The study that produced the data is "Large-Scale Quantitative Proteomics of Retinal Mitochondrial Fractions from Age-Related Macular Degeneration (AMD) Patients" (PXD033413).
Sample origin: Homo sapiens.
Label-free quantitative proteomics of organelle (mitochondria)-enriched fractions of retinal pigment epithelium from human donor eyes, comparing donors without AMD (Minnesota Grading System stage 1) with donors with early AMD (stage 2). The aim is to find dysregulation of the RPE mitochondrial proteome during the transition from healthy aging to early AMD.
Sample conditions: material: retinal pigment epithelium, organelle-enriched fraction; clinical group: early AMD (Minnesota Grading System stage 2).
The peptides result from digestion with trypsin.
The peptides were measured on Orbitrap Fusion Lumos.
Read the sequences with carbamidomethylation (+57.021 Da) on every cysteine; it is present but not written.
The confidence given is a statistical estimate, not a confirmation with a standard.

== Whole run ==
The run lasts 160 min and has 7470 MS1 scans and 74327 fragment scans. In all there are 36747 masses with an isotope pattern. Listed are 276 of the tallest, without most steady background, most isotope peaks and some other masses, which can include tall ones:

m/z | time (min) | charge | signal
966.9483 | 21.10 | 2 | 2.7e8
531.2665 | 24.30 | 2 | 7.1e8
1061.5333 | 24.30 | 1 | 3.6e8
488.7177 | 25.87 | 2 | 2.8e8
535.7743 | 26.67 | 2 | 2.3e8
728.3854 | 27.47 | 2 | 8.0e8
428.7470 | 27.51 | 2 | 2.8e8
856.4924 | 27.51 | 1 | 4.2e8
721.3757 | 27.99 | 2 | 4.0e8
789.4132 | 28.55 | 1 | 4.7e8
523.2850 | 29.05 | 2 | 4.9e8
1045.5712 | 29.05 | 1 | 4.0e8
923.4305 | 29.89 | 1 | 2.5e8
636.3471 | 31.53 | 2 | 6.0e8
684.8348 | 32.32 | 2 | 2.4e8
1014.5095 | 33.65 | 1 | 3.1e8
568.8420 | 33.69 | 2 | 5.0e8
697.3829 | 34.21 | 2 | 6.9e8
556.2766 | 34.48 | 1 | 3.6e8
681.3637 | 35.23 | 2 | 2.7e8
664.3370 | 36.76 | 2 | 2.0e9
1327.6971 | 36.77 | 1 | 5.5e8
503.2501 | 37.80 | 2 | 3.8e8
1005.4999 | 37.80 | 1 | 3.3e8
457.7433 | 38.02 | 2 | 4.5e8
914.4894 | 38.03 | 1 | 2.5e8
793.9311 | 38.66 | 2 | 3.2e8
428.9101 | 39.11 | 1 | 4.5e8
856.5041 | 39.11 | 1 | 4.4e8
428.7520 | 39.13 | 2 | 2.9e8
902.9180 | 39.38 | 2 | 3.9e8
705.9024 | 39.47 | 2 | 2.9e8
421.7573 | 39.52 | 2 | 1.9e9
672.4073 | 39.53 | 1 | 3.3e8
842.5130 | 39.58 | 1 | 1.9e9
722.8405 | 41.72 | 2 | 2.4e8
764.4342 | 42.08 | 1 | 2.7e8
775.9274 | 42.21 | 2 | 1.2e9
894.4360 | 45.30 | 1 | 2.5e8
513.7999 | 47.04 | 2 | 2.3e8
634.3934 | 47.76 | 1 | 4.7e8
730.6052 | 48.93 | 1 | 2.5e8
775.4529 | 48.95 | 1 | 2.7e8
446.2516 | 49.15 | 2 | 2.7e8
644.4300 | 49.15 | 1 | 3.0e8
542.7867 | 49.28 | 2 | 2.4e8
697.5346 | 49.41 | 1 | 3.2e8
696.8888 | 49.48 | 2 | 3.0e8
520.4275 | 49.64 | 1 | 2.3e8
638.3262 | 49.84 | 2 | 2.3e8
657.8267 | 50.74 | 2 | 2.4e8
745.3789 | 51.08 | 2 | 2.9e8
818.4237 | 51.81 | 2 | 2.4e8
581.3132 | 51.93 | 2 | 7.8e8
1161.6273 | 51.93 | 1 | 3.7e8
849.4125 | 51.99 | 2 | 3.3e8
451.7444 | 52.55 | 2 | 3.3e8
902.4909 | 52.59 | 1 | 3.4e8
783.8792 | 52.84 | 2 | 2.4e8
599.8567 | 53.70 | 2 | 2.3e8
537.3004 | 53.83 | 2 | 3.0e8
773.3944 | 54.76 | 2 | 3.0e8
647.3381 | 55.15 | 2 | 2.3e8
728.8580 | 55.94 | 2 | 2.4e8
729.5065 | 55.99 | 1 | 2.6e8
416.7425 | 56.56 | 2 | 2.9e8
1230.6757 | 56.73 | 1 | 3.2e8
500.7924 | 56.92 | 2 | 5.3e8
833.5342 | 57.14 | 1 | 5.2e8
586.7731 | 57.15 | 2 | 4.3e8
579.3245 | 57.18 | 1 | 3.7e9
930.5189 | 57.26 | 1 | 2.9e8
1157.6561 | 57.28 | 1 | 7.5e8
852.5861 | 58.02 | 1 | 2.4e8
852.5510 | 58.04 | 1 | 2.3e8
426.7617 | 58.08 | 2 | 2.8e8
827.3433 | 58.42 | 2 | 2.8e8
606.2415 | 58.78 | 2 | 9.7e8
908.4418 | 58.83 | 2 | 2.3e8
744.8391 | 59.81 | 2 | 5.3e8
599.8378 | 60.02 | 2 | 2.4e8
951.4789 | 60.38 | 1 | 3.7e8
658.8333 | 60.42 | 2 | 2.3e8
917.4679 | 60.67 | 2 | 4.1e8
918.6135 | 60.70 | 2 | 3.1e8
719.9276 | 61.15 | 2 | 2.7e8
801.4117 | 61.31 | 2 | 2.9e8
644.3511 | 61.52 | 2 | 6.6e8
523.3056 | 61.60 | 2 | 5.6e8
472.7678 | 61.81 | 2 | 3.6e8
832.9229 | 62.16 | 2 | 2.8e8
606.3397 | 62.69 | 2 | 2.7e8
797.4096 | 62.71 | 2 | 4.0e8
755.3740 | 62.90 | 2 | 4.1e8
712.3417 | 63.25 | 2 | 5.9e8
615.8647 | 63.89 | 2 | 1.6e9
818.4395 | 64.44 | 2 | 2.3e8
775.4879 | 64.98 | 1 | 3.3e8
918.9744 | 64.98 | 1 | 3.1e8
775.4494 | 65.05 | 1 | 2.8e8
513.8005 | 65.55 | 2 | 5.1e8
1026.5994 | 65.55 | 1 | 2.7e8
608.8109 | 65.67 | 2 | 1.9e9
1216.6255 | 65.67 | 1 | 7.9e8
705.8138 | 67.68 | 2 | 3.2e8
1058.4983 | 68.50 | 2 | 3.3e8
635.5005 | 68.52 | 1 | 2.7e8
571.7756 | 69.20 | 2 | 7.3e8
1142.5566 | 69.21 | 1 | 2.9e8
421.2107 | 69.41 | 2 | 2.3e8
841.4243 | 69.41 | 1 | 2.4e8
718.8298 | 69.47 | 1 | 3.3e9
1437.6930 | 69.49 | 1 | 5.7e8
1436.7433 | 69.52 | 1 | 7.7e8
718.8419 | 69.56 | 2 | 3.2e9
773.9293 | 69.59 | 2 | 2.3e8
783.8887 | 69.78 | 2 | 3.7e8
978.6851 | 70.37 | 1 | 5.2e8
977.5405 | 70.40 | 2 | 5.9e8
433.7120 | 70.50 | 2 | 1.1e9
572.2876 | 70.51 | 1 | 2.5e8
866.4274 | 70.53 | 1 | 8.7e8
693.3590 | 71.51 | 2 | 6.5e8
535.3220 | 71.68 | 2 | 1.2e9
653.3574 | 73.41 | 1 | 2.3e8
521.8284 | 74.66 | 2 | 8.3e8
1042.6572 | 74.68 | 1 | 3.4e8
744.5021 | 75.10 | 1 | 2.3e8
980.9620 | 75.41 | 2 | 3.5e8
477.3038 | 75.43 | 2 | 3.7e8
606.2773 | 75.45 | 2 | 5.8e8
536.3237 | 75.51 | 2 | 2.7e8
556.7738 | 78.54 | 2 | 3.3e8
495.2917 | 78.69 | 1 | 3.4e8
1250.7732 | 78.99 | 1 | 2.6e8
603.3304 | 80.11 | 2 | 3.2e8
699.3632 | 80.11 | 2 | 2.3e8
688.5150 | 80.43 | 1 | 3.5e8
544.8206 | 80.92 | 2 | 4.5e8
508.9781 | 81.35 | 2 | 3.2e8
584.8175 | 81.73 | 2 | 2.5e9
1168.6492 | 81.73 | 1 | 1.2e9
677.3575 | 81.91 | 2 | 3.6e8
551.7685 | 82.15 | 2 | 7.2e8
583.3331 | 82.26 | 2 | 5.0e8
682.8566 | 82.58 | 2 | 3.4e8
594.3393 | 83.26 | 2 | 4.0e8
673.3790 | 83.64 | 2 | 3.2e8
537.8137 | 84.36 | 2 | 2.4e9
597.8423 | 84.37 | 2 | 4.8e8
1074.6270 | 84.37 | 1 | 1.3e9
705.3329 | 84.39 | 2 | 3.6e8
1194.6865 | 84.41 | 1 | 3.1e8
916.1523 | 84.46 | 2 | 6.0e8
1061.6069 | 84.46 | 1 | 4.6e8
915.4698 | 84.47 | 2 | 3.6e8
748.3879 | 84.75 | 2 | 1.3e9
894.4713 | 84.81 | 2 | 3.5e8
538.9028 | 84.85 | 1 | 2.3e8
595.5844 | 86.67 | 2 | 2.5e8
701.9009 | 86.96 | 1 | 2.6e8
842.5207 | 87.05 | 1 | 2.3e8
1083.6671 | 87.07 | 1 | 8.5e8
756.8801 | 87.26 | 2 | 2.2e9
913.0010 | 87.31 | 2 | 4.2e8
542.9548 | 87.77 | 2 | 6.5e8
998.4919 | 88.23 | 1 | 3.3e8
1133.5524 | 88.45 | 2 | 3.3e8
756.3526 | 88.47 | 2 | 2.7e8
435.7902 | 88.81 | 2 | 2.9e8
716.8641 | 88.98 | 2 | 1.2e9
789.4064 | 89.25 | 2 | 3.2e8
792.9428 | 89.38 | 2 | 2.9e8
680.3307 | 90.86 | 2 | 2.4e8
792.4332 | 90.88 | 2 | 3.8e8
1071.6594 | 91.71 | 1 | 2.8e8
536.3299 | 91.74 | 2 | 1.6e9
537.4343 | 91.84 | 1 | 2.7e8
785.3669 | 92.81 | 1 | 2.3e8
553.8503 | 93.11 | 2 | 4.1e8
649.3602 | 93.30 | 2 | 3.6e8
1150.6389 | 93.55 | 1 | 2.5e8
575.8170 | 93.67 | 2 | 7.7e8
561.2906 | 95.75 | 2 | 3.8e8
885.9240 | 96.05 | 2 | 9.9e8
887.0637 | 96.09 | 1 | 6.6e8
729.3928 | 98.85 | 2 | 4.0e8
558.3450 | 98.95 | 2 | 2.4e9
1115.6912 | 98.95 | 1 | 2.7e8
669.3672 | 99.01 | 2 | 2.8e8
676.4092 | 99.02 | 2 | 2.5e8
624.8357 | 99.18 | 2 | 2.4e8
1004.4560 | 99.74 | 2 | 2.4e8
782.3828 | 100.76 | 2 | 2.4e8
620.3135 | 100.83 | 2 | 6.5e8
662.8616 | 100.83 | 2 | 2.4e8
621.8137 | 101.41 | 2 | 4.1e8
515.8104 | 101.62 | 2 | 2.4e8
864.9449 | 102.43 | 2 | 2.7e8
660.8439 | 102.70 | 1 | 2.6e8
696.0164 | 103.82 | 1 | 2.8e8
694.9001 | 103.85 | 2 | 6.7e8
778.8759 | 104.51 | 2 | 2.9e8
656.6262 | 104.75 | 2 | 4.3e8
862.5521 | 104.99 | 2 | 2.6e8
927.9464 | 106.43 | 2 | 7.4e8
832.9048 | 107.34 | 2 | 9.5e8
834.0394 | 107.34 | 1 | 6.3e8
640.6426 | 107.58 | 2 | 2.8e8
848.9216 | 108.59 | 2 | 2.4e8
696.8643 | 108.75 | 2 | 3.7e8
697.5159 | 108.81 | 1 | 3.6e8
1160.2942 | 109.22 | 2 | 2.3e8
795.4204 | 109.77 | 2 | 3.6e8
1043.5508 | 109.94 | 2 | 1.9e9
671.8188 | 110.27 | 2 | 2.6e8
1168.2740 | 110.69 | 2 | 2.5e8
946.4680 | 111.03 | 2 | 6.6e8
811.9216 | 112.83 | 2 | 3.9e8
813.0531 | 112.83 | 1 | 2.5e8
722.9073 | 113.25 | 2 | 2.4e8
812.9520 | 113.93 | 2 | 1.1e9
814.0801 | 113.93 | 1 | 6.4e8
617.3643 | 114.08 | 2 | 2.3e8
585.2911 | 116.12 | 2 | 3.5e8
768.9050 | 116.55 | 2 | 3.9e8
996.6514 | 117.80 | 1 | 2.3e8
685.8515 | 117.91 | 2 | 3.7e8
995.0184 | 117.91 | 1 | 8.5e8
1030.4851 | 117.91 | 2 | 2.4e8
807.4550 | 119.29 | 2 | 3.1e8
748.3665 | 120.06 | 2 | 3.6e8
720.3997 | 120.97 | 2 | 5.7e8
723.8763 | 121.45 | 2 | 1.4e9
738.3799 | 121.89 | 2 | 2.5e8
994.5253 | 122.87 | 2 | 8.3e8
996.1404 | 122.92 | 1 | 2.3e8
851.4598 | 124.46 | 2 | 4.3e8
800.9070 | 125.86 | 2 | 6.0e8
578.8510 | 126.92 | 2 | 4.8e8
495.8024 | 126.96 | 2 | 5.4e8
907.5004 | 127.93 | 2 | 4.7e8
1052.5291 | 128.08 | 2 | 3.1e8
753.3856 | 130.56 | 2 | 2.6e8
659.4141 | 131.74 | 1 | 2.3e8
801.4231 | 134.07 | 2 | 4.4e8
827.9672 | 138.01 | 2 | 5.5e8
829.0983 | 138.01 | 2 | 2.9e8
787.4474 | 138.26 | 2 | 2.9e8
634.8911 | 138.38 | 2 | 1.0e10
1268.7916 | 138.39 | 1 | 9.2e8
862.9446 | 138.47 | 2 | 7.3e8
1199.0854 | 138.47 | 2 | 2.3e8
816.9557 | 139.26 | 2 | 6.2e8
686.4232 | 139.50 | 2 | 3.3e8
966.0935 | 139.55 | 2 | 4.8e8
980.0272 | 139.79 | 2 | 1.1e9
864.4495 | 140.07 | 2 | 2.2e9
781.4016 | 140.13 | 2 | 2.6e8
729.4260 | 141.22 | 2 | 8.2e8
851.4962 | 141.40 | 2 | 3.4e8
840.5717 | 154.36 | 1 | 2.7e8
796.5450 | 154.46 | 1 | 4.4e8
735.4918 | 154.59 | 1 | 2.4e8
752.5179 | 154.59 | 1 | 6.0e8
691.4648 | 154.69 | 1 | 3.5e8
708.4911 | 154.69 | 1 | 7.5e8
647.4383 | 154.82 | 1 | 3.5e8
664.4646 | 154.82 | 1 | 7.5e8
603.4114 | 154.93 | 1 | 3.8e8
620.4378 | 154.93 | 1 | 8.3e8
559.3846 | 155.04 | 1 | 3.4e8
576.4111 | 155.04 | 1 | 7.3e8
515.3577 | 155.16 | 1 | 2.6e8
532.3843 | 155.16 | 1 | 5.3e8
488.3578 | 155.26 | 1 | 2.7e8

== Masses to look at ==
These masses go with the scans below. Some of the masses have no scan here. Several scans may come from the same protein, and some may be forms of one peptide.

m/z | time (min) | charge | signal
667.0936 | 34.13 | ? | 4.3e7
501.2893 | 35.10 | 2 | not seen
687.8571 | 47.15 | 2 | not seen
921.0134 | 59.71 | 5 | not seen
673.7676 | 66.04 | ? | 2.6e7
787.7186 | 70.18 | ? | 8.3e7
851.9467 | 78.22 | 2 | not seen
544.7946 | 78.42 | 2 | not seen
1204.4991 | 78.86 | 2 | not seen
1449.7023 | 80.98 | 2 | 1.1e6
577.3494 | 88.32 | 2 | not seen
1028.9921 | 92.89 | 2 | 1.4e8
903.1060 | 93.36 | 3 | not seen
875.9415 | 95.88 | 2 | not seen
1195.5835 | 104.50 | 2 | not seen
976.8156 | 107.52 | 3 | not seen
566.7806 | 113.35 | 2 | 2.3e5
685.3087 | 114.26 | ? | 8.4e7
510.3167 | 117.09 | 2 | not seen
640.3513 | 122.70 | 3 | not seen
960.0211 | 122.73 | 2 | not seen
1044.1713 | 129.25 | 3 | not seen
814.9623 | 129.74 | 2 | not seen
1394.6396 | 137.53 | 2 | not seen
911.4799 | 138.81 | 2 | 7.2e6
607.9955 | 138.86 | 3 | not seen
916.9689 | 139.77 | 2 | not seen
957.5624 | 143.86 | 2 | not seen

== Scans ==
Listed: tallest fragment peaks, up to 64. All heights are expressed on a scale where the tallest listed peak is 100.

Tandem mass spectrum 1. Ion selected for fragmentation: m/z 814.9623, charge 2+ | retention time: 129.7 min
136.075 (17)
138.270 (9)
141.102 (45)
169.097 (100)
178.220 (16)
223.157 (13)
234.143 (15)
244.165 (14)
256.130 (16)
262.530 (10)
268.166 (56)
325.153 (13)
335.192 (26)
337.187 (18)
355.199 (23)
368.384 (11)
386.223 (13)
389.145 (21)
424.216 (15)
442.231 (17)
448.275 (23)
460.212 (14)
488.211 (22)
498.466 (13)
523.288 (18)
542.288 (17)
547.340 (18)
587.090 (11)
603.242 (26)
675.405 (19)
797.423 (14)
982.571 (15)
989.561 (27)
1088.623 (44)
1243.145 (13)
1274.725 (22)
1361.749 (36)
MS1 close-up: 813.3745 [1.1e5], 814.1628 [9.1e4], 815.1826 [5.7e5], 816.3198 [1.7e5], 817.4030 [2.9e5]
Top candidate: PAVSSVVNSIQVLTSK
Certainty: 99%
Protein: Ribosome-binding protein 1 (RRBP1, Q9P2E9)
Annotated peaks: 141.10 a2, 169.10 b2, 234.14 y2, 268.17 b3, 335.19 y3, 337.19 b4-H2O, 355.20 b4, 424.22 b5-H2O, 442.23 b5, 448.28 y4, 523.29 b6-H2O, 547.34 y5, 675.41 y6, 989.56 y9, 1088.62 y10, 1274.73 y12, 1361.75 y13

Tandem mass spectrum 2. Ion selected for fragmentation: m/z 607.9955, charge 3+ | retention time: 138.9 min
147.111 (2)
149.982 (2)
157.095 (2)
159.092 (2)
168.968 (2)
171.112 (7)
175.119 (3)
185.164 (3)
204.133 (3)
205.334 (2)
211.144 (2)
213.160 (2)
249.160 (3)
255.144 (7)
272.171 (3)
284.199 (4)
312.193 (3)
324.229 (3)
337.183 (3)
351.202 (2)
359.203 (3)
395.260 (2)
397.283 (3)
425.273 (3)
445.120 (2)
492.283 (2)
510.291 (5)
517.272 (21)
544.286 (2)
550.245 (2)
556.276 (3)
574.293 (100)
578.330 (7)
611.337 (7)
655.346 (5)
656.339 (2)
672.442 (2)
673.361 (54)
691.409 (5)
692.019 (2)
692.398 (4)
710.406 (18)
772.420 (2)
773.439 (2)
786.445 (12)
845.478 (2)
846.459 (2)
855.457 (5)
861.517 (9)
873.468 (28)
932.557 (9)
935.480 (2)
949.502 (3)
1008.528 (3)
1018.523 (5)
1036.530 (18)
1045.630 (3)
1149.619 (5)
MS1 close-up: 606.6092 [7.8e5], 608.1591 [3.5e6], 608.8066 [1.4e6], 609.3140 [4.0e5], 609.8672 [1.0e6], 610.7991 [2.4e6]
Top candidate: TPLIADVYYIVGGTSPR
Certainty: 99%
Protein: N-acylethanolamine-hydrolyzing acid amidase (NAAA, Q02083)
Annotated peaks: 157.10 int. VG, 171.11 a2, 175.12 y1, 185.16 int. IV-CO, 211.14 int. PL, 213.16 int. IV, 255.14 y2-NH3, 272.17 y2, 284.20 a3, 312.19 b3, 324.23 int. PLI, 337.18 y7++, 359.20 y3, 397.28 a4, 425.27 b4, 510.29 int. PLIAD, 517.27 y5, 574.29 y6, 611.34 b6, 655.35 y7-H2O, 656.34 y7-NH3, 673.36 y7, 692.40 b7-H2O, 710.41 b7, 786.45 y8, 845.48 a8, 855.46 b8-H2O, 873.47 b8, 949.50 y9, 1018.52 b9-H2O, 1036.53 b9, 1149.62 b10
Probable second peptide in the scan: VALAGLLGFGLGK/2 at m/z 608.38, with 147.11 y1, 204.13 y2, 578.33 y6, 691.41 y7, 861.52 y9, 932.56 y10

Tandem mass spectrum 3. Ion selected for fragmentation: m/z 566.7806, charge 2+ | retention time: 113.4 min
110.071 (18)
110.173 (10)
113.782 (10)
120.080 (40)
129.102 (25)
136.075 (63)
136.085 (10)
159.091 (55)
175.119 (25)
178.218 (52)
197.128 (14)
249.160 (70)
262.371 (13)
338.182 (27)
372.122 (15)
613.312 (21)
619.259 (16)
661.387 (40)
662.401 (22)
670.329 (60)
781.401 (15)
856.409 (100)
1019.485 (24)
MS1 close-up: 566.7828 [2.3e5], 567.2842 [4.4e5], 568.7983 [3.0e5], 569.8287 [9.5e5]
Top candidate: LYWGFFSGR
Certainty: 99%
Protein: Beta-1,3-galactosyltransferase 6 (B3GALT6, Q96L58)
Annotated peaks: 120.08 imm F, 136.08 imm Y, 159.09 imm W, 175.12 y1, 249.16 a2, 613.31 y5, 670.33 y6, 856.41 y7

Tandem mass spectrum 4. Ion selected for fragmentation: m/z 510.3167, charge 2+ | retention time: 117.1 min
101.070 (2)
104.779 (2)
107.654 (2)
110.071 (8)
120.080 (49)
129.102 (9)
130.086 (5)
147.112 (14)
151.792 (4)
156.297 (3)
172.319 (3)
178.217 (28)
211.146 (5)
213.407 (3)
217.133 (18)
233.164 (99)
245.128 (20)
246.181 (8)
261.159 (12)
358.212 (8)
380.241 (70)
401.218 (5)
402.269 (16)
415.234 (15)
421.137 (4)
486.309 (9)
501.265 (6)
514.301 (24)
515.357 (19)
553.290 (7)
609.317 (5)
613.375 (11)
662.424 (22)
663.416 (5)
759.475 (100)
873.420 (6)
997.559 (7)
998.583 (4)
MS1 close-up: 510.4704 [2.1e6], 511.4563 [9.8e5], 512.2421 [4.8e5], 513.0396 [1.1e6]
Top candidate: FIPFIGVVK
Certainty: 99%
Protein: Phosphofurin acidic cluster sorting protein 1 (PACS1, Q6VY07)
Annotated peaks: 120.08 imm F, 129.10 y1-H2O, 130.09 y1-NH3, 147.11 y1, 211.15 int. IP, 217.13 int. PF-CO, 233.16 a2, 245.13 int. PF, 246.18 y2, 261.16 b2, 358.21 b3, 380.24 y7++, 402.27 y4, 415.23 int. PFIG, 514.30 int. PFIGV, 515.36 y5, 662.42 y6, 759.48 y7

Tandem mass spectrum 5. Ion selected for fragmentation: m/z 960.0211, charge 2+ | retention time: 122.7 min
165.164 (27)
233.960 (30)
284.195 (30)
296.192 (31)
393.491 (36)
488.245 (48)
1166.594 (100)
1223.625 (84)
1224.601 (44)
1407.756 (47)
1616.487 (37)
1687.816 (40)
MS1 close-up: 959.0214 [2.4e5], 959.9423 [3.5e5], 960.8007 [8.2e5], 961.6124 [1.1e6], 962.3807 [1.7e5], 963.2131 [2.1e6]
Top candidate: LAVVEALGPMSHLLPSER
Certainty: 90%
Protein: Maestro heat-like repeat-containing protein family member 1 (MROH1, Q8NDA8)
Annotated peaks: 284.20 b3, 488.25 y4, 1166.59 y10, 1223.63 y11, 1407.76 y13

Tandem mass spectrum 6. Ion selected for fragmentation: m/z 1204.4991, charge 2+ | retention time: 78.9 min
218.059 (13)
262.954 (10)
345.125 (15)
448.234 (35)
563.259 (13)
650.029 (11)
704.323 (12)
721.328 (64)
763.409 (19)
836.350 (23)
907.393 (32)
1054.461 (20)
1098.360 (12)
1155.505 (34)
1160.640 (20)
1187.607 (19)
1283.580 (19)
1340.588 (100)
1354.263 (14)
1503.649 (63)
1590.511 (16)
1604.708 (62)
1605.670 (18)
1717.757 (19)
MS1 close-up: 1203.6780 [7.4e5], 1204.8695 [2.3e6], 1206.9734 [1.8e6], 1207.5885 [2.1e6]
Top candidate: GCEPSCLTYGQTFADGTDLCR
Certainty: 99%
Protein: Retbindin (RTBDN, Q9BSG5)
Annotated peaks: 218.06 b2, 345.13 int. PSC, 448.23 y3, 563.26 y4, 721.33 y6, 836.35 y7, 907.39 y8, 1054.46 y9, 1155.51 y10, 1340.59 y12, 1503.65 y13, 1604.71 y14

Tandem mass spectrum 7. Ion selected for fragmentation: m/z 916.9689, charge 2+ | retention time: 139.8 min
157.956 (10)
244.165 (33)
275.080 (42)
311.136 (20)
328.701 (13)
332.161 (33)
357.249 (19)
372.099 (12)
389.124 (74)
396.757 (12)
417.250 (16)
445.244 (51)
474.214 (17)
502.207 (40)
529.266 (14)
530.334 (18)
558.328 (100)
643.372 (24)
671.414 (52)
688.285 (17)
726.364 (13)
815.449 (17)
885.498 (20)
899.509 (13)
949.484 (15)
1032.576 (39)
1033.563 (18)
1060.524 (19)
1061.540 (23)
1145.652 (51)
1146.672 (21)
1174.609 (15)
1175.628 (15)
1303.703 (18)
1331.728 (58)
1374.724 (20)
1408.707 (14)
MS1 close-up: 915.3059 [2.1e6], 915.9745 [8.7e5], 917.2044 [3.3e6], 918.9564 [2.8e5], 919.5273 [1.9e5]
Top candidate: CNNLWLFLETGQLPK
Certainty: 99%
Protein: Transmembrane protein 141 (TMEM141, Q96I45)
Annotated peaks: 244.17 y2, 275.08 b2, 357.25 y3, 372.10 b3-NH3, 389.12 b3, 474.21 a4, 502.21 b4, 643.37 y6, 688.29 b5, 885.50 y8, 1032.58 y9, 1145.65 y10, 1331.73 y11

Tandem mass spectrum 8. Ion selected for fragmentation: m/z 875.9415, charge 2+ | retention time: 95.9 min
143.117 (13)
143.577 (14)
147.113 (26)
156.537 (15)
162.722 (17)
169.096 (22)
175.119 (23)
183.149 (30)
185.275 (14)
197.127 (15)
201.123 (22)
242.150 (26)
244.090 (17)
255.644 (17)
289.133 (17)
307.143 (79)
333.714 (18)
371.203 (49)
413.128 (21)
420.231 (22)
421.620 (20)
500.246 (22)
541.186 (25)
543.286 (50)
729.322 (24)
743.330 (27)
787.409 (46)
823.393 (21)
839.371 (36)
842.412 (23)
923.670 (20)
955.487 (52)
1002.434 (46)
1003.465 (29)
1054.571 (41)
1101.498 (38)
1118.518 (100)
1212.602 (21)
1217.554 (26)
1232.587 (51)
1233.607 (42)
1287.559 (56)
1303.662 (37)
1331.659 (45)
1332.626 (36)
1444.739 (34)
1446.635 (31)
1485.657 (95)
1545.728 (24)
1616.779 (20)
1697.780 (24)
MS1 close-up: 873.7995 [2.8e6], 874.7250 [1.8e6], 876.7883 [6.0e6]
Top candidate: DLGGRDDLLYNVICK
Certainty: 99%
Protein: Ephrin type-B receptor 3 (EPHB3, P54753)
Annotated peaks: 147.11 y1, 201.12 a2, 289.13 y2-H2O, 307.14 y2, 420.23 y3, 729.32 b7, 842.41 b8, 955.49 b9, 1232.59 b11, 1303.66 a12, 1331.66 b12, 1444.74 b13
Probable second peptide in the scan: AGLQEGDQVLAVNDVDFQDIEHSK/3 at m/z 876.42, with 242.15 b3, 371.20 y3, 500.25 y4, 1118.52 y9, 1545.73 y13

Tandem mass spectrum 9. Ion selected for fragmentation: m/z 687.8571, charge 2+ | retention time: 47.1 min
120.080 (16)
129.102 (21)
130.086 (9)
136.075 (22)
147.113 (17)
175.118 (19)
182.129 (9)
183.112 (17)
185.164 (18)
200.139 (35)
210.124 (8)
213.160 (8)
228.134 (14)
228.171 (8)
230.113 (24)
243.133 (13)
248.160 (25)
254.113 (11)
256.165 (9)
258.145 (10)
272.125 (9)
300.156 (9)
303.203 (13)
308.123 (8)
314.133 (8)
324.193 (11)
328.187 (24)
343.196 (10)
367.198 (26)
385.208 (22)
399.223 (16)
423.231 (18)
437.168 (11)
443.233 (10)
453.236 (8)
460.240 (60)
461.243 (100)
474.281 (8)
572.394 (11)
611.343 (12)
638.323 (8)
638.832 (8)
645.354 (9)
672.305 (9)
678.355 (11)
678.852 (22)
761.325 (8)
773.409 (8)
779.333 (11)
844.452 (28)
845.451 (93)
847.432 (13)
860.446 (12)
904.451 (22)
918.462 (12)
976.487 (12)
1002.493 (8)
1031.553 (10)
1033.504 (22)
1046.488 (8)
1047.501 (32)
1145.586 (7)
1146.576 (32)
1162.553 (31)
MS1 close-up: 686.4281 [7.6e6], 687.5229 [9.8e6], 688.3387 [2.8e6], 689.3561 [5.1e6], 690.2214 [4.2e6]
Top candidate: VLDAMPHHWIR
Certainty: 99%
Protein: Diacylglycerol kinase epsilon (DGKE, P52429)
Annotated peaks: 175.12 y1, 185.16 a2, 213.16 b2, 300.16 int. LDA, 328.19 b3, 399.22 b4, 423.23 y6++, 474.28 y3, 611.34 y4, 638.32 y10++, 678.85 p-H2O++, 845.45 y6, 976.49 y7, 1162.55 y9
Probable second peptide in the scan: TQILAASYELHK/2 at m/z 687.37, with 147.11 y1, 230.11 b2, 343.20 b3, 847.43 y7, 918.46 y8, 1031.55 y9

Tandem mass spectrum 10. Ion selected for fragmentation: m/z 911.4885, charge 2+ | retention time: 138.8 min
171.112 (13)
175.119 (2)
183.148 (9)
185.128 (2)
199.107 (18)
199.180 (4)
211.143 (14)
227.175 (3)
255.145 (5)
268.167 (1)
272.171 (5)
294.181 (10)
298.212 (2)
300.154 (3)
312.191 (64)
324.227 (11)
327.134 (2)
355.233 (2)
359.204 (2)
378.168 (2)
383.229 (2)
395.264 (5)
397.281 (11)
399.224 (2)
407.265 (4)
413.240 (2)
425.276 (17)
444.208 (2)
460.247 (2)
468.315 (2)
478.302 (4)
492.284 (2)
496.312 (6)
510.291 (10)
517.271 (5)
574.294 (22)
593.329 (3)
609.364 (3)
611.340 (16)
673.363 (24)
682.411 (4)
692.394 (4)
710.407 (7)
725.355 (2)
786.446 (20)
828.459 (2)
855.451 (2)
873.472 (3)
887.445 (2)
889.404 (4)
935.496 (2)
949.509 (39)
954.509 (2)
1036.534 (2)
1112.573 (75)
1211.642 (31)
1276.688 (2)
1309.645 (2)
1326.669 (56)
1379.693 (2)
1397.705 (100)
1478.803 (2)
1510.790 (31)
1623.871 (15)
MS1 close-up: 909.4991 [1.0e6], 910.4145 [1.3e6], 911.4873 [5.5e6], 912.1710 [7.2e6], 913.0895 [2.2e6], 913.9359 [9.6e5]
The same neutral mass as scan 2, at another charge and at about the same time. Shared peaks include scan 2's y1, y2, y3, y5, y6, y7, y8 and y9.
Top candidate: TPLIADVYYIVGGTSPR
Certainty: 99%
Protein: N-acylethanolamine-hydrolyzing acid amidase (NAAA, Q02083)
Annotated peaks: 171.11 a2, 175.12 y1, 183.15 int. PL-CO, 185.13 int. IA, 199.11 b2, 199.18 int. LI-CO, 211.14 int. PL, 227.18 int. LI, 255.15 y2-NH3, 272.17 y2, 294.18 b3-H2O, 298.21 int. LIA, 300.15 int. IAD, 312.19 b3, 324.23 int. PLI, 327.13 int. YY, 359.20 y3, 378.17 int. DVY, 395.26 int. PLIA, 397.28 a4, 399.22 int. IADV, 407.27 b4-H2O, 413.24 int. LIAD, 425.28 b4, 460.25 y4, 468.32 a5, 478.30 b5-H2O, 496.31 b5, 510.29 int. PLIAD, 517.27 y5, 574.29 y6, 593.33 b6-H2O, 609.36 int. PLIADV, 611.34 b6, 673.36 y7, 682.41 a7, 692.39 b7-H2O, 710.41 b7, 786.45 y8, 873.47 b8, 949.51 y9, 1036.53 b9, 1112.57 y10, 1211.64 y11, 1309.65 y12-NH3, 1326.67 y12, 1379.69 y13-H2O, 1397.71 y13, 1510.79 y14, 1623.87 y15

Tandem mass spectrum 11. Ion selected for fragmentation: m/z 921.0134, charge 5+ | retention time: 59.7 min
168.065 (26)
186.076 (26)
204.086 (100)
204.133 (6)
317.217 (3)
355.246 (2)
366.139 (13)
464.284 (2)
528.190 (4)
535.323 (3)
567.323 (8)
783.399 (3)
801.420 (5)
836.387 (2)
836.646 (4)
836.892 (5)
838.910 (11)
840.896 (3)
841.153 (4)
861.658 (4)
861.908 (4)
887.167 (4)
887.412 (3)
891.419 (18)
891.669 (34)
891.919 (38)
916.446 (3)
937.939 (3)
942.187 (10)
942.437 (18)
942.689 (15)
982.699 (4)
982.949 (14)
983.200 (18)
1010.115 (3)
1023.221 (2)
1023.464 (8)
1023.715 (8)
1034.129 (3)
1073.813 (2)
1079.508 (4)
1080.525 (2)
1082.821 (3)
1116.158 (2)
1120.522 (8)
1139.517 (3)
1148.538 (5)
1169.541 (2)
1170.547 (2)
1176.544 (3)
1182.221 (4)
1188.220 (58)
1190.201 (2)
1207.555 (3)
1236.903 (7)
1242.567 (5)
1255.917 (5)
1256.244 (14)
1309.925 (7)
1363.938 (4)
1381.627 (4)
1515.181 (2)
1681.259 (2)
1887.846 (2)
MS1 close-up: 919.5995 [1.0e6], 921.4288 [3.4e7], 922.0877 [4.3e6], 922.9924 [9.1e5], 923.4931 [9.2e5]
Top candidate: VVRPDSELGERPPEDN(HexNAc3Hex3Fuc1)QSFQYDHEAFLGK
Certainty: 90%
Protein: Reticulocalbin-1 (RCN1, Q15293)
Annotated peaks: 168.07 ox HexNAc-2H2O, 186.08 ox HexNAc-H2O, 204.09 ox HexNAc, 204.13 y2, 317.22 y3, 355.25 b3, 366.14 ox HexHexNAc, 464.28 y4, 528.19 ox Hex2HexNAc, 535.32 y5, 567.32 b5, 783.40 b7, 801.42 y7, 838.91 b15++, 887.41 b16-NH3++, 891.42 Y1++++, 891.67 Y1++++ iso1, 891.92 Y1++++ iso2, 916.45 y8, 942.19 Y2++++, 942.44 b24+++, 982.70 Y3++++, 982.95 Y3++++ iso1, 983.20 Y3++++ iso2, 1023.22 Y4++++, 1023.46 Y4++++ iso1, 1023.72 Y4++++ iso2, 1079.51 y9, 1120.52 Y0+++, 1139.52 y19++, 1188.22 Y1+++, 1207.56 y10, 1236.90 Y1+Fuc+++, 1255.92 Y2+++, 1256.24 Y2+++ iso1, 1309.93 Y3+++, 1363.94 Y4+++

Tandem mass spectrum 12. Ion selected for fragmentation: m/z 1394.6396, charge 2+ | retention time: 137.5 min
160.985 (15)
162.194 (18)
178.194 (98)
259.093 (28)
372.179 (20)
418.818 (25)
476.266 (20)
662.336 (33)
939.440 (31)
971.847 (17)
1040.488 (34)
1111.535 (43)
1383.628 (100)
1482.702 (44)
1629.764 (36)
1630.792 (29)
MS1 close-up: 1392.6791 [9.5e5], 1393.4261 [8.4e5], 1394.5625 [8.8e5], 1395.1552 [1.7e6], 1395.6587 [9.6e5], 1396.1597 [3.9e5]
Top candidate: EEILENWNMFVGSQATNYGEDLTK
Certainty: 90%
Protein: Reticulocalbin-1 (RCN1, Q15293)
Annotated peaks: 259.09 b2, 372.18 b3, 476.27 y4, 662.34 y6, 939.44 y8, 1040.49 y9, 1111.54 y10, 1383.63 y13, 1482.70 y14, 1629.76 y15

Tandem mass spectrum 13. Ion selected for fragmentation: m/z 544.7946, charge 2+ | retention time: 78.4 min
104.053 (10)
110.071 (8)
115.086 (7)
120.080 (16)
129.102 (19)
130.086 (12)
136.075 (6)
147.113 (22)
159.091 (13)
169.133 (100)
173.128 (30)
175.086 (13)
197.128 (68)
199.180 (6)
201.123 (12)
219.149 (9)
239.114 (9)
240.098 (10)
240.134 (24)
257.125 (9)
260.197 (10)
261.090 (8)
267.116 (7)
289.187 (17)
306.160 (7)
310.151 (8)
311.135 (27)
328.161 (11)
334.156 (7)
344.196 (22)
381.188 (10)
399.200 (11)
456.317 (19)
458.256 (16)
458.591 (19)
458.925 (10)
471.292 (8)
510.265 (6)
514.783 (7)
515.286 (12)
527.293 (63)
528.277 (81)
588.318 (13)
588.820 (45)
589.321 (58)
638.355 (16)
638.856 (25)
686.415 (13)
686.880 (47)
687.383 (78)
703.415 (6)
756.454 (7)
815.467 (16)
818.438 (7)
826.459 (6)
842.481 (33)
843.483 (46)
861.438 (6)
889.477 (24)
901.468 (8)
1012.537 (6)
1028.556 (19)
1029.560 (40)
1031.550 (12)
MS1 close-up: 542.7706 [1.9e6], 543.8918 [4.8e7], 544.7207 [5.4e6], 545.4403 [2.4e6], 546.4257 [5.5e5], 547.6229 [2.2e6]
Top candidate: AAMEMVPVLK
Certainty: 90%
Protein: Dimethylglycine dehydrogenase, mitochondrial (DMGDH, Q9UI17)
Annotated peaks: 104.05 imm M, 115.09 a2, 129.10 y1-H2O, 130.09 y1-NH3, 147.11 y1, 260.20 y2, 456.32 y4, 815.47 y7

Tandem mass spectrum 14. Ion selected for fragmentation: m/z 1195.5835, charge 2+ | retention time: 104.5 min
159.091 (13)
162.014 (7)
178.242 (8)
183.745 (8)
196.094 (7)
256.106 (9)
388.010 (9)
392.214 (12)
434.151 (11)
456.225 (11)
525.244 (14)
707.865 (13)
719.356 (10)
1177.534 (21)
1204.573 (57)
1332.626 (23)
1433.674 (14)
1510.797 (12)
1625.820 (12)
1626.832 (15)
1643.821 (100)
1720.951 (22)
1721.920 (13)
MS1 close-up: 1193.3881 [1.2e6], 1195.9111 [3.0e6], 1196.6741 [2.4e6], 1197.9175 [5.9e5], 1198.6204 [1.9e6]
Top candidate: LSSWCIPLTGAPNSDNTLATSGK
Certainty: 60%
Protein: Peroxisome biogenesis factor 2 (PEX2, P28328), if the peptide is right
Annotated peaks: 159.09 imm W, 392.21 y4, 456.23 b4-H2O, 1204.57 y12, 1332.63 y14, 1433.67 y15, 1625.82 y17-H2O, 1626.83 y17-H2O iso1, 1643.82 y17

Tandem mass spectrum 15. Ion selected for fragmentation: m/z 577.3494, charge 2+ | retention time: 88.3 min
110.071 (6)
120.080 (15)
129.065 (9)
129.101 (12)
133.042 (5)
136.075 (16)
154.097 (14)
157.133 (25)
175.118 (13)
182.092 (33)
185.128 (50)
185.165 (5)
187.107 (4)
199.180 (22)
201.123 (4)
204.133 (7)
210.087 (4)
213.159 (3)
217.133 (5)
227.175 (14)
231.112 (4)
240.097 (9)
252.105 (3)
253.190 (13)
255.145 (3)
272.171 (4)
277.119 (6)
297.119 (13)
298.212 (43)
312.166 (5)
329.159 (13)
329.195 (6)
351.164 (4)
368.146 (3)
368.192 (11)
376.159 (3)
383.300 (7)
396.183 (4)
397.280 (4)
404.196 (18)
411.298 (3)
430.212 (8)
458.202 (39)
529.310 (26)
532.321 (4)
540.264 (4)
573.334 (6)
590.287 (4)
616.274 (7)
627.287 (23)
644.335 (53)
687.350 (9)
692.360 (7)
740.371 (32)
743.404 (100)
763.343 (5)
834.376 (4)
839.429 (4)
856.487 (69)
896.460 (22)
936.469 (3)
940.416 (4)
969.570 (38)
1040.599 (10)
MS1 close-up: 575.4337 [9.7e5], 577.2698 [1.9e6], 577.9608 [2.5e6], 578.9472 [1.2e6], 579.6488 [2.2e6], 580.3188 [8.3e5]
Top candidate: LALLVDTVGPR
Certainty: 99%
Protein: Carboxypeptidase Q (CPQ, Q9Y646)
Annotated peaks: 157.13 a2, 175.12 y1, 185.13 b2, 185.17 int. LV-CO, 199.18 int. LL-CO, 201.12 int. TV, 213.16 int. LV, 227.18 int. LL, 255.15 y2-NH3, 272.17 y2, 298.21 b3, 312.17 y3-NH3, 329.20 y3, 383.30 a4, 397.28 int. ALLV, 411.30 b4, 529.31 y5, 644.34 y6, 743.40 y7, 856.49 y8, 969.57 y9, 1040.60 y10

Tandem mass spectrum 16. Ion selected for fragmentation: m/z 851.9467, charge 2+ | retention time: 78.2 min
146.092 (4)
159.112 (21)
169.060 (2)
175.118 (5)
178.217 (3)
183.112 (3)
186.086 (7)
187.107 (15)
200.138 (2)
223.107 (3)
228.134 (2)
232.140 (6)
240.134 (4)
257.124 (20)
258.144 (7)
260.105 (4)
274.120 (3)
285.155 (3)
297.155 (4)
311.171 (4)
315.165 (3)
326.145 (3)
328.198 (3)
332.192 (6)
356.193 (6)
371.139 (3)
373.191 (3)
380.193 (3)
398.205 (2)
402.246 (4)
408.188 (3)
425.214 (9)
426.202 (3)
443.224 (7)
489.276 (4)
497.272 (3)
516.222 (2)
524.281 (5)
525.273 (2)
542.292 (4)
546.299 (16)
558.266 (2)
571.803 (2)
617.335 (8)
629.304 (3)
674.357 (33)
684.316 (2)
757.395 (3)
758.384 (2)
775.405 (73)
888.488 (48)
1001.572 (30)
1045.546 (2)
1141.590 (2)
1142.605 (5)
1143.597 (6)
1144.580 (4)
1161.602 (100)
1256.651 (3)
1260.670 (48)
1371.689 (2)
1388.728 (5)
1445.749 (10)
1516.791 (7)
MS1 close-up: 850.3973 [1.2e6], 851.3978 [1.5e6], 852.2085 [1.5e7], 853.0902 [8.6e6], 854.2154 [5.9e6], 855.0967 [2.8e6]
Top candidate: SVAGQVCLITGAGSGLGR
Certainty: 99%
Protein: Retinol dehydrogenase 10 (RDH10, Q8IZV5)
Annotated peaks: 159.11 a2, 175.12 y1, 186.09 int. GQ, 187.11 b2, 200.14 int. QV-CO, 228.13 int. QV, 232.14 y2, 240.13 b3-H2O, 257.12 int. AGQ, 258.14 b3, 260.11 int. VC, 274.12 int. CL, 285.16 int. GQV, 297.16 b4-H2O, 315.17 b4, 328.20 y3-NH3, 356.19 int. VAGQ, 373.19 int. VCL, 402.25 y4, 425.21 b5-H2O, 443.22 b5, 489.28 y5, 524.28 b6-H2O, 542.29 b6, 546.30 y6, 617.34 y7, 674.36 y8, 684.32 b7-H2O, 757.40 y9-H2O, 758.38 y9-NH3, 775.41 y9, 888.49 y10, 1001.57 y11, 1143.60 y12-H2O, 1144.58 y12-NH3, 1161.60 y12, 1260.67 y13, 1388.73 y14, 1445.75 y15, 1516.79 y16

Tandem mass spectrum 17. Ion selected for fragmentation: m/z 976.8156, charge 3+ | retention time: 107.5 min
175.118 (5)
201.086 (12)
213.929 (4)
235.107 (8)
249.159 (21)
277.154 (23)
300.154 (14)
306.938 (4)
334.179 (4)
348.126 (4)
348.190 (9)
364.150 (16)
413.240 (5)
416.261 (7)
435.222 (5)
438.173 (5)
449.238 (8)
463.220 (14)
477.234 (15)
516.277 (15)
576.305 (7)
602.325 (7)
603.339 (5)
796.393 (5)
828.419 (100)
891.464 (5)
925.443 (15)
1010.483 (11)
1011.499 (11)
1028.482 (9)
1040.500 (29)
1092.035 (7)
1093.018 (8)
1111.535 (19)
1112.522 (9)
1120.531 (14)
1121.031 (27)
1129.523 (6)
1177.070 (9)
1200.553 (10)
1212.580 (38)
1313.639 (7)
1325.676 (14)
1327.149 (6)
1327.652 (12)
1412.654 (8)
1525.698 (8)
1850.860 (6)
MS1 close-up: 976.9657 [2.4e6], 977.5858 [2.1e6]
Top candidate: IYAEVLGYGLSGDAGHITAPDPEGEGALR
Certainty: 99%
Protein: 3-oxoacyl-[acyl-carrier-protein] synthase, mitochondrial (OXSM, Q9NWU1)
Annotated peaks: 175.12 y1, 201.09 int. AE, 235.11 int. YA, 249.16 a2, 277.15 b2, 300.15 int. AEV, 348.19 b3, 364.15 int. YAE, 413.24 int. AEVL, 416.26 y4, 449.24 a4, 463.22 y9-H2O++, 477.23 b4, 576.31 b5, 602.33 y6, 828.42 y8, 891.46 b8-H2O, 925.44 y19++, 1010.48 y21++, 1040.50 y10, 1111.54 y11, 1120.53 y23++, 1121.03 y23++ iso1, 1177.07 y24++, 1212.58 y12, 1325.68 y13

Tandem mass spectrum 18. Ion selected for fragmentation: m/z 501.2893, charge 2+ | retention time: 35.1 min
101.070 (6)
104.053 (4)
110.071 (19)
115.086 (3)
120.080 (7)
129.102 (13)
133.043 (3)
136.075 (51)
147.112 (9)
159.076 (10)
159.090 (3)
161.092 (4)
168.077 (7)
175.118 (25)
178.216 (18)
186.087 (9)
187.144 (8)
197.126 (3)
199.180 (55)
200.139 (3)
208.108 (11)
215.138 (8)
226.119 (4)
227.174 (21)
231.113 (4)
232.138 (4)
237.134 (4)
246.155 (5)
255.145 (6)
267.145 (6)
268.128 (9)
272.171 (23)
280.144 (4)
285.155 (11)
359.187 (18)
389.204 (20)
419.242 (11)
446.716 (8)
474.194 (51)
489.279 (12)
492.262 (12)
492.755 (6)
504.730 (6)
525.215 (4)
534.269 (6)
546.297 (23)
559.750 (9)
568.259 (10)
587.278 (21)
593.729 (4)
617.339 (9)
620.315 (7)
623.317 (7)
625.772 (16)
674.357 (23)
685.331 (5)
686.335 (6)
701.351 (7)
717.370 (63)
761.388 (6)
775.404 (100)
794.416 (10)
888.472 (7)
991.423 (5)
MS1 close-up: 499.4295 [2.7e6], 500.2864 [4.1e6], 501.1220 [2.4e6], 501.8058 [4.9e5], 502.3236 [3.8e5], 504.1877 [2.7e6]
Against scan 16, this peptide measures about 701.31 Da lighter. Shared peaks include that scan's y1, y2, y5, y6, y7, y8 and y9.
Top candidate: LITGAGSGLGR
Certainty: 99%
Protein: Retinol dehydrogenase 10 (RDH10, Q8IZV5) (or a close relative)
Annotated peaks: 175.12 y1, 186.09 int. GAG, 199.18 a2, 227.17 b2, 232.14 y2, 489.28 y5, 546.30 y6, 617.34 y7, 674.36 y8, 775.40 y9

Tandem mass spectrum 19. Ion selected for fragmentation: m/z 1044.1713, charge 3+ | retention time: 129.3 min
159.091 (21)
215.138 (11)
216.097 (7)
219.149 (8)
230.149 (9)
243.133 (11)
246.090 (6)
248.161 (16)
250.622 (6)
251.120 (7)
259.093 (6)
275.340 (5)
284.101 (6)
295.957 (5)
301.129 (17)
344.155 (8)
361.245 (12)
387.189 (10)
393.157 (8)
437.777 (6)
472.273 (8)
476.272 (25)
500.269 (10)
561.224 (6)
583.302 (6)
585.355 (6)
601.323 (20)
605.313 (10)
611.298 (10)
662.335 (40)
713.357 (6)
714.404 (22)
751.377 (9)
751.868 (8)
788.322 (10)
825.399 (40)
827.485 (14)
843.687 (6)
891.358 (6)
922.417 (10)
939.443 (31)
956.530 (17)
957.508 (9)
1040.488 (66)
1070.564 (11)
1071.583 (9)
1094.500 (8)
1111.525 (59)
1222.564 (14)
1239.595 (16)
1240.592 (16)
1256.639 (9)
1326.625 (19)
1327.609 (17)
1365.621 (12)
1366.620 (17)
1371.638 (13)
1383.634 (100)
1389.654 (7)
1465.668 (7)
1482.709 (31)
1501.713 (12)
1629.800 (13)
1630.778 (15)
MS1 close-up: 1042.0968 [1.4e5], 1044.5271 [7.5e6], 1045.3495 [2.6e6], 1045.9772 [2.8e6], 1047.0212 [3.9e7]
Relative to scan 12, the neutral mass is about 342.23 Da heavier. Shared peaks include scan 12's y4, y6, y8, y9, y10, y13 and y14. Moved by the same mass: that scan's b2 to 601.32 (b5 here), b3 to 714.40 (b6 here).
Top candidate: LTKEEILENWNMFVGSQATNYGEDLTK
Certainty: 99%
Protein: Reticulocalbin-1 (RCN1, Q15293)
Annotated peaks: 159.09 imm W, 215.14 b2, 216.10 int. SQ, 230.15 y2-H2O, 243.13 int. EI, 246.09 int. NM, 248.16 y2, 259.09 int. EE, 301.13 int. NW, 344.16 int. GSQA, 361.25 y3, 387.19 int. KEE, 393.16 int. NMF, 472.27 b4, 476.27 y4, 500.27 int. KEEI, 583.30 b5-H2O, 601.32 b5, 605.31 y5, 611.30 y11-H2O++, 662.34 y6, 714.40 b6, 751.38 b12++, 825.40 y7, 827.49 b7, 922.42 y8-NH3, 939.44 y8, 956.53 b8, 1040.49 y9, 1070.56 b9, 1094.50 y10-NH3, 1111.53 y10, 1222.56 y11-NH3, 1239.60 y11, 1240.59 y11 iso1, 1256.64 b10, 1326.63 y12, 1365.62 y13-H2O, 1366.62 y13-NH3, 1383.63 y13, 1465.67 y14-NH3, 1482.71 y14, 1501.71 b12, 1629.80 y15, 1630.78 b13-H2O

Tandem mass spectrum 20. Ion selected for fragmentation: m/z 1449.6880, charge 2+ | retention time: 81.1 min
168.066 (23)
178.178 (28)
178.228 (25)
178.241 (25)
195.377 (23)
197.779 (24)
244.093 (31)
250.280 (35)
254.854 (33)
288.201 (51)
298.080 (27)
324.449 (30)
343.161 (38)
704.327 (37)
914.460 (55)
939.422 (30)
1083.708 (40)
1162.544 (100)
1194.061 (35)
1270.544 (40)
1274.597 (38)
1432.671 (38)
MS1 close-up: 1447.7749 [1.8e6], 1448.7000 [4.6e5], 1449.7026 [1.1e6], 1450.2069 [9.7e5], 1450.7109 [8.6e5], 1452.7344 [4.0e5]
Top candidate: DAGVQPEEISYINAHATSTPLGDAAENK
Certainty: 60%
Protein: 3-oxoacyl-[acyl-carrier-protein] synthase, mitochondrial (OXSM, Q9NWU1), if the peptide is right
Annotated peaks: 244.09 b3, 343.16 b4, 704.33 y7, 914.46 y9

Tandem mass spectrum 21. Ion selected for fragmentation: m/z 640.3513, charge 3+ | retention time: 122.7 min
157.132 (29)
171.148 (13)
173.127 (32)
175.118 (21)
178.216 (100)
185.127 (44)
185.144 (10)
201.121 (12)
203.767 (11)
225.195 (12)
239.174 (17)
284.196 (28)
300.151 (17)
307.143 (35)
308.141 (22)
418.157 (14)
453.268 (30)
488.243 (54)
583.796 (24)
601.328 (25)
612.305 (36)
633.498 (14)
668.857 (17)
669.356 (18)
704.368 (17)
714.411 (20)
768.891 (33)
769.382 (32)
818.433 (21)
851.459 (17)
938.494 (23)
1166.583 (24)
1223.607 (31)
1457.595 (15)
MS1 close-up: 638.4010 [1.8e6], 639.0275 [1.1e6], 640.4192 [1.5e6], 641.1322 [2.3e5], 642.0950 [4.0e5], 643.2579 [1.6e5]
The same neutral mass as scan 5, in a different charge state and at about the same time. The peaks in common include that scan's b3, y4, y10 and y11.
Top candidate: LAVVEALGPMSHLLPSER
Certainty: 99%
Protein: Maestro heat-like repeat-containing protein family member 1 (MROH1, Q8NDA8)
Annotated peaks: 157.13 a2, 175.12 y1, 185.13 b2, 284.20 b3, 300.15 int. VEA, 488.24 y4, 583.80 y10++, 601.33 y5, 612.31 y11++, 668.86 y12++, 669.36 y12++ iso1, 704.37 y13++, 714.41 y6, 768.89 y14++, 818.43 y15++, 851.46 y7, 938.49 y8, 1166.58 y10, 1223.61 y11

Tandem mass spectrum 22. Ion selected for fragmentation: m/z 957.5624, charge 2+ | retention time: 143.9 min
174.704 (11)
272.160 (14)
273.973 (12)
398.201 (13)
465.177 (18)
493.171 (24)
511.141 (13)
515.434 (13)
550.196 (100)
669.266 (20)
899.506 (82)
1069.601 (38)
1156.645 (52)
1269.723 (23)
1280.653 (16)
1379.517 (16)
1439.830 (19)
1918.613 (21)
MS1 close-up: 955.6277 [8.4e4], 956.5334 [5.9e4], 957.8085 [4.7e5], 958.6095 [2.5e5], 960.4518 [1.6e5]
Top candidate: FLLTGLLSGLPAPQFAIR
Certainty: 90%
Protein: WD repeat-containing protein 11 (WDR11, Q9BZH6)
Annotated peaks: 272.16 int. LTG, 899.51 y8, 1069.60 y10, 1156.65 y11, 1269.72 y12, 1439.83 y14

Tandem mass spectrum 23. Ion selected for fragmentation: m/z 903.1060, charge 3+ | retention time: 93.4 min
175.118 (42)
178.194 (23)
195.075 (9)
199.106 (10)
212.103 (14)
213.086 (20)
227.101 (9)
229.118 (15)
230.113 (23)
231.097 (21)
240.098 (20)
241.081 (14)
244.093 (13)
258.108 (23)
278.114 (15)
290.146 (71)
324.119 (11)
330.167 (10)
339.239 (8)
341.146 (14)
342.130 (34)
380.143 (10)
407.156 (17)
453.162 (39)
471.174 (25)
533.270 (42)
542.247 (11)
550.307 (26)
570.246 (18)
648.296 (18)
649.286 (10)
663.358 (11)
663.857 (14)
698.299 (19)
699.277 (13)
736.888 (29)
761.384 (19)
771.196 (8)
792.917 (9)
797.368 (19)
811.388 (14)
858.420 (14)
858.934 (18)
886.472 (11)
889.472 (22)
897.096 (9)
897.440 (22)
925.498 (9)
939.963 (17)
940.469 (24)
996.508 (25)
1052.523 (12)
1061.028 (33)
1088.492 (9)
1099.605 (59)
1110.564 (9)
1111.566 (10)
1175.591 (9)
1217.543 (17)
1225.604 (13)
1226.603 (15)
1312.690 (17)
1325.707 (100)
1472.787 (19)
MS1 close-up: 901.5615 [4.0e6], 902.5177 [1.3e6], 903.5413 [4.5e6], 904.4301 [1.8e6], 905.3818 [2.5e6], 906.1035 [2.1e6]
Top candidate: QETEVELYNEFPEPIKLDKN(deam)DR
Certainty: 99%
Protein: Ras-related protein Rab-7a (RAB7A, P51149)
Annotated peaks: 175.12 y1, 199.11 int. PE-CO, 213.09 int. ET-H2O, 227.10 int. PE, 229.12 int. EV, 230.11 a2, 231.10 int. ET, 240.10 b2-H2O, 241.08 b2-NH3, 244.09 int. NE, 258.11 b2, 278.11 int. YN, 290.15 y2, 330.17 int. TEV, 339.24 int. PIK, 341.15 b3-H2O, 342.13 b3-NH3, 407.16 int. YNE, 471.17 b4-NH3, 533.27 y4, 550.31 y9++, 570.25 b5-NH3, 648.30 y5, 663.36 y11++, 663.86 y11++ iso1, 698.30 b6-H2O, 699.28 b6-NH3, 736.89 y12++, 761.38 y6, 811.39 b7-H2O, 858.42 y14++, 889.47 y7, 897.10 p-H2O+++, 897.44 p-NH3+++, 939.96 y15++, 940.47 y15++ iso1, 996.51 y16++, 1052.52 y17-NH3++, 1061.03 y17++, 1088.49 b9-H2O, 1099.61 y9, 1110.56 y18++, 1217.54 b10-H2O, 1225.60 y20++, 1325.71 y11, 1472.79 y12

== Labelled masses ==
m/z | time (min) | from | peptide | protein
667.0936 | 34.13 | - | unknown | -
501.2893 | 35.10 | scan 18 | LITGAGSGLGR | RDH10 (or a close relative)
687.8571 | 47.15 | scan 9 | VLDAMPHHWIR | DGKE
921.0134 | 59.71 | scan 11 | VVRPDSELGERPPEDN(HexNAc3Hex3Fuc1)QSFQYDHEAFLGK | RCN1
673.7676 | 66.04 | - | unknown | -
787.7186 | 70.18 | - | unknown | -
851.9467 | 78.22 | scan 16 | SVAGQVCLITGAGSGLGR | RDH10
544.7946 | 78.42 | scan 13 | AAMEMVPVLK | DMGDH
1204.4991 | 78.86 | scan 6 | GCEPSCLTYGQTFADGTDLCR | RTBDN
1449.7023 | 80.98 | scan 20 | DAGVQPEEISYINAHATSTPLGDAAENK (uncertain) | OXSM, if the peptide is right
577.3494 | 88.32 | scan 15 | LALLVDTVGPR | CPQ
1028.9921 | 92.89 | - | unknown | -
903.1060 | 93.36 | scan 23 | QETEVELYNEFPEPIKLDKN(deam)DR | RAB7A
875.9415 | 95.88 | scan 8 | DLGGRDDLLYNVICK | EPHB3
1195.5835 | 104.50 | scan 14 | LSSWCIPLTGAPNSDNTLATSGK (uncertain) | PEX2, if the peptide is right
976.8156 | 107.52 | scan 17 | IYAEVLGYGLSGDAGHITAPDPEGEGALR | OXSM
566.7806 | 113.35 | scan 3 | LYWGFFSGR | B3GALT6
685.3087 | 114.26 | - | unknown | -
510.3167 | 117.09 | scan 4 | FIPFIGVVK | PACS1
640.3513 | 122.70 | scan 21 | LAVVEALGPMSHLLPSER | MROH1
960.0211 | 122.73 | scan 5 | LAVVEALGPMSHLLPSER | MROH1
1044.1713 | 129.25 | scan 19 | LTKEEILENWNMFVGSQATNYGEDLTK | RCN1
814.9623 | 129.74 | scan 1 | PAVSSVVNSIQVLTSK | RRBP1
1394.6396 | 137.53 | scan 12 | EEILENWNMFVGSQATNYGEDLTK | RCN1
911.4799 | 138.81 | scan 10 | TPLIADVYYIVGGTSPR | NAAA
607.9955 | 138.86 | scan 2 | TPLIADVYYIVGGTSPR | NAAA
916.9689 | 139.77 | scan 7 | CNNLWLFLETGQLPK | TMEM141
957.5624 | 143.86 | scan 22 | FLLTGLLSGLPAPQFAIR | WDR11

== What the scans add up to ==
- Scans 11, 12 and 19: 3 peptides of Reticulocalbin-1 (RCN1, Q15293). These scans cover residues 38-66 and 300-326 of its 331 residues.
- Scans 16 and 18: 2 peptides of Retinol dehydrogenase 10 (RDH10, Q8IZV5). These scans cover residues 33-50 of its 341 residues. 1 of the peptides could also come from a close relative.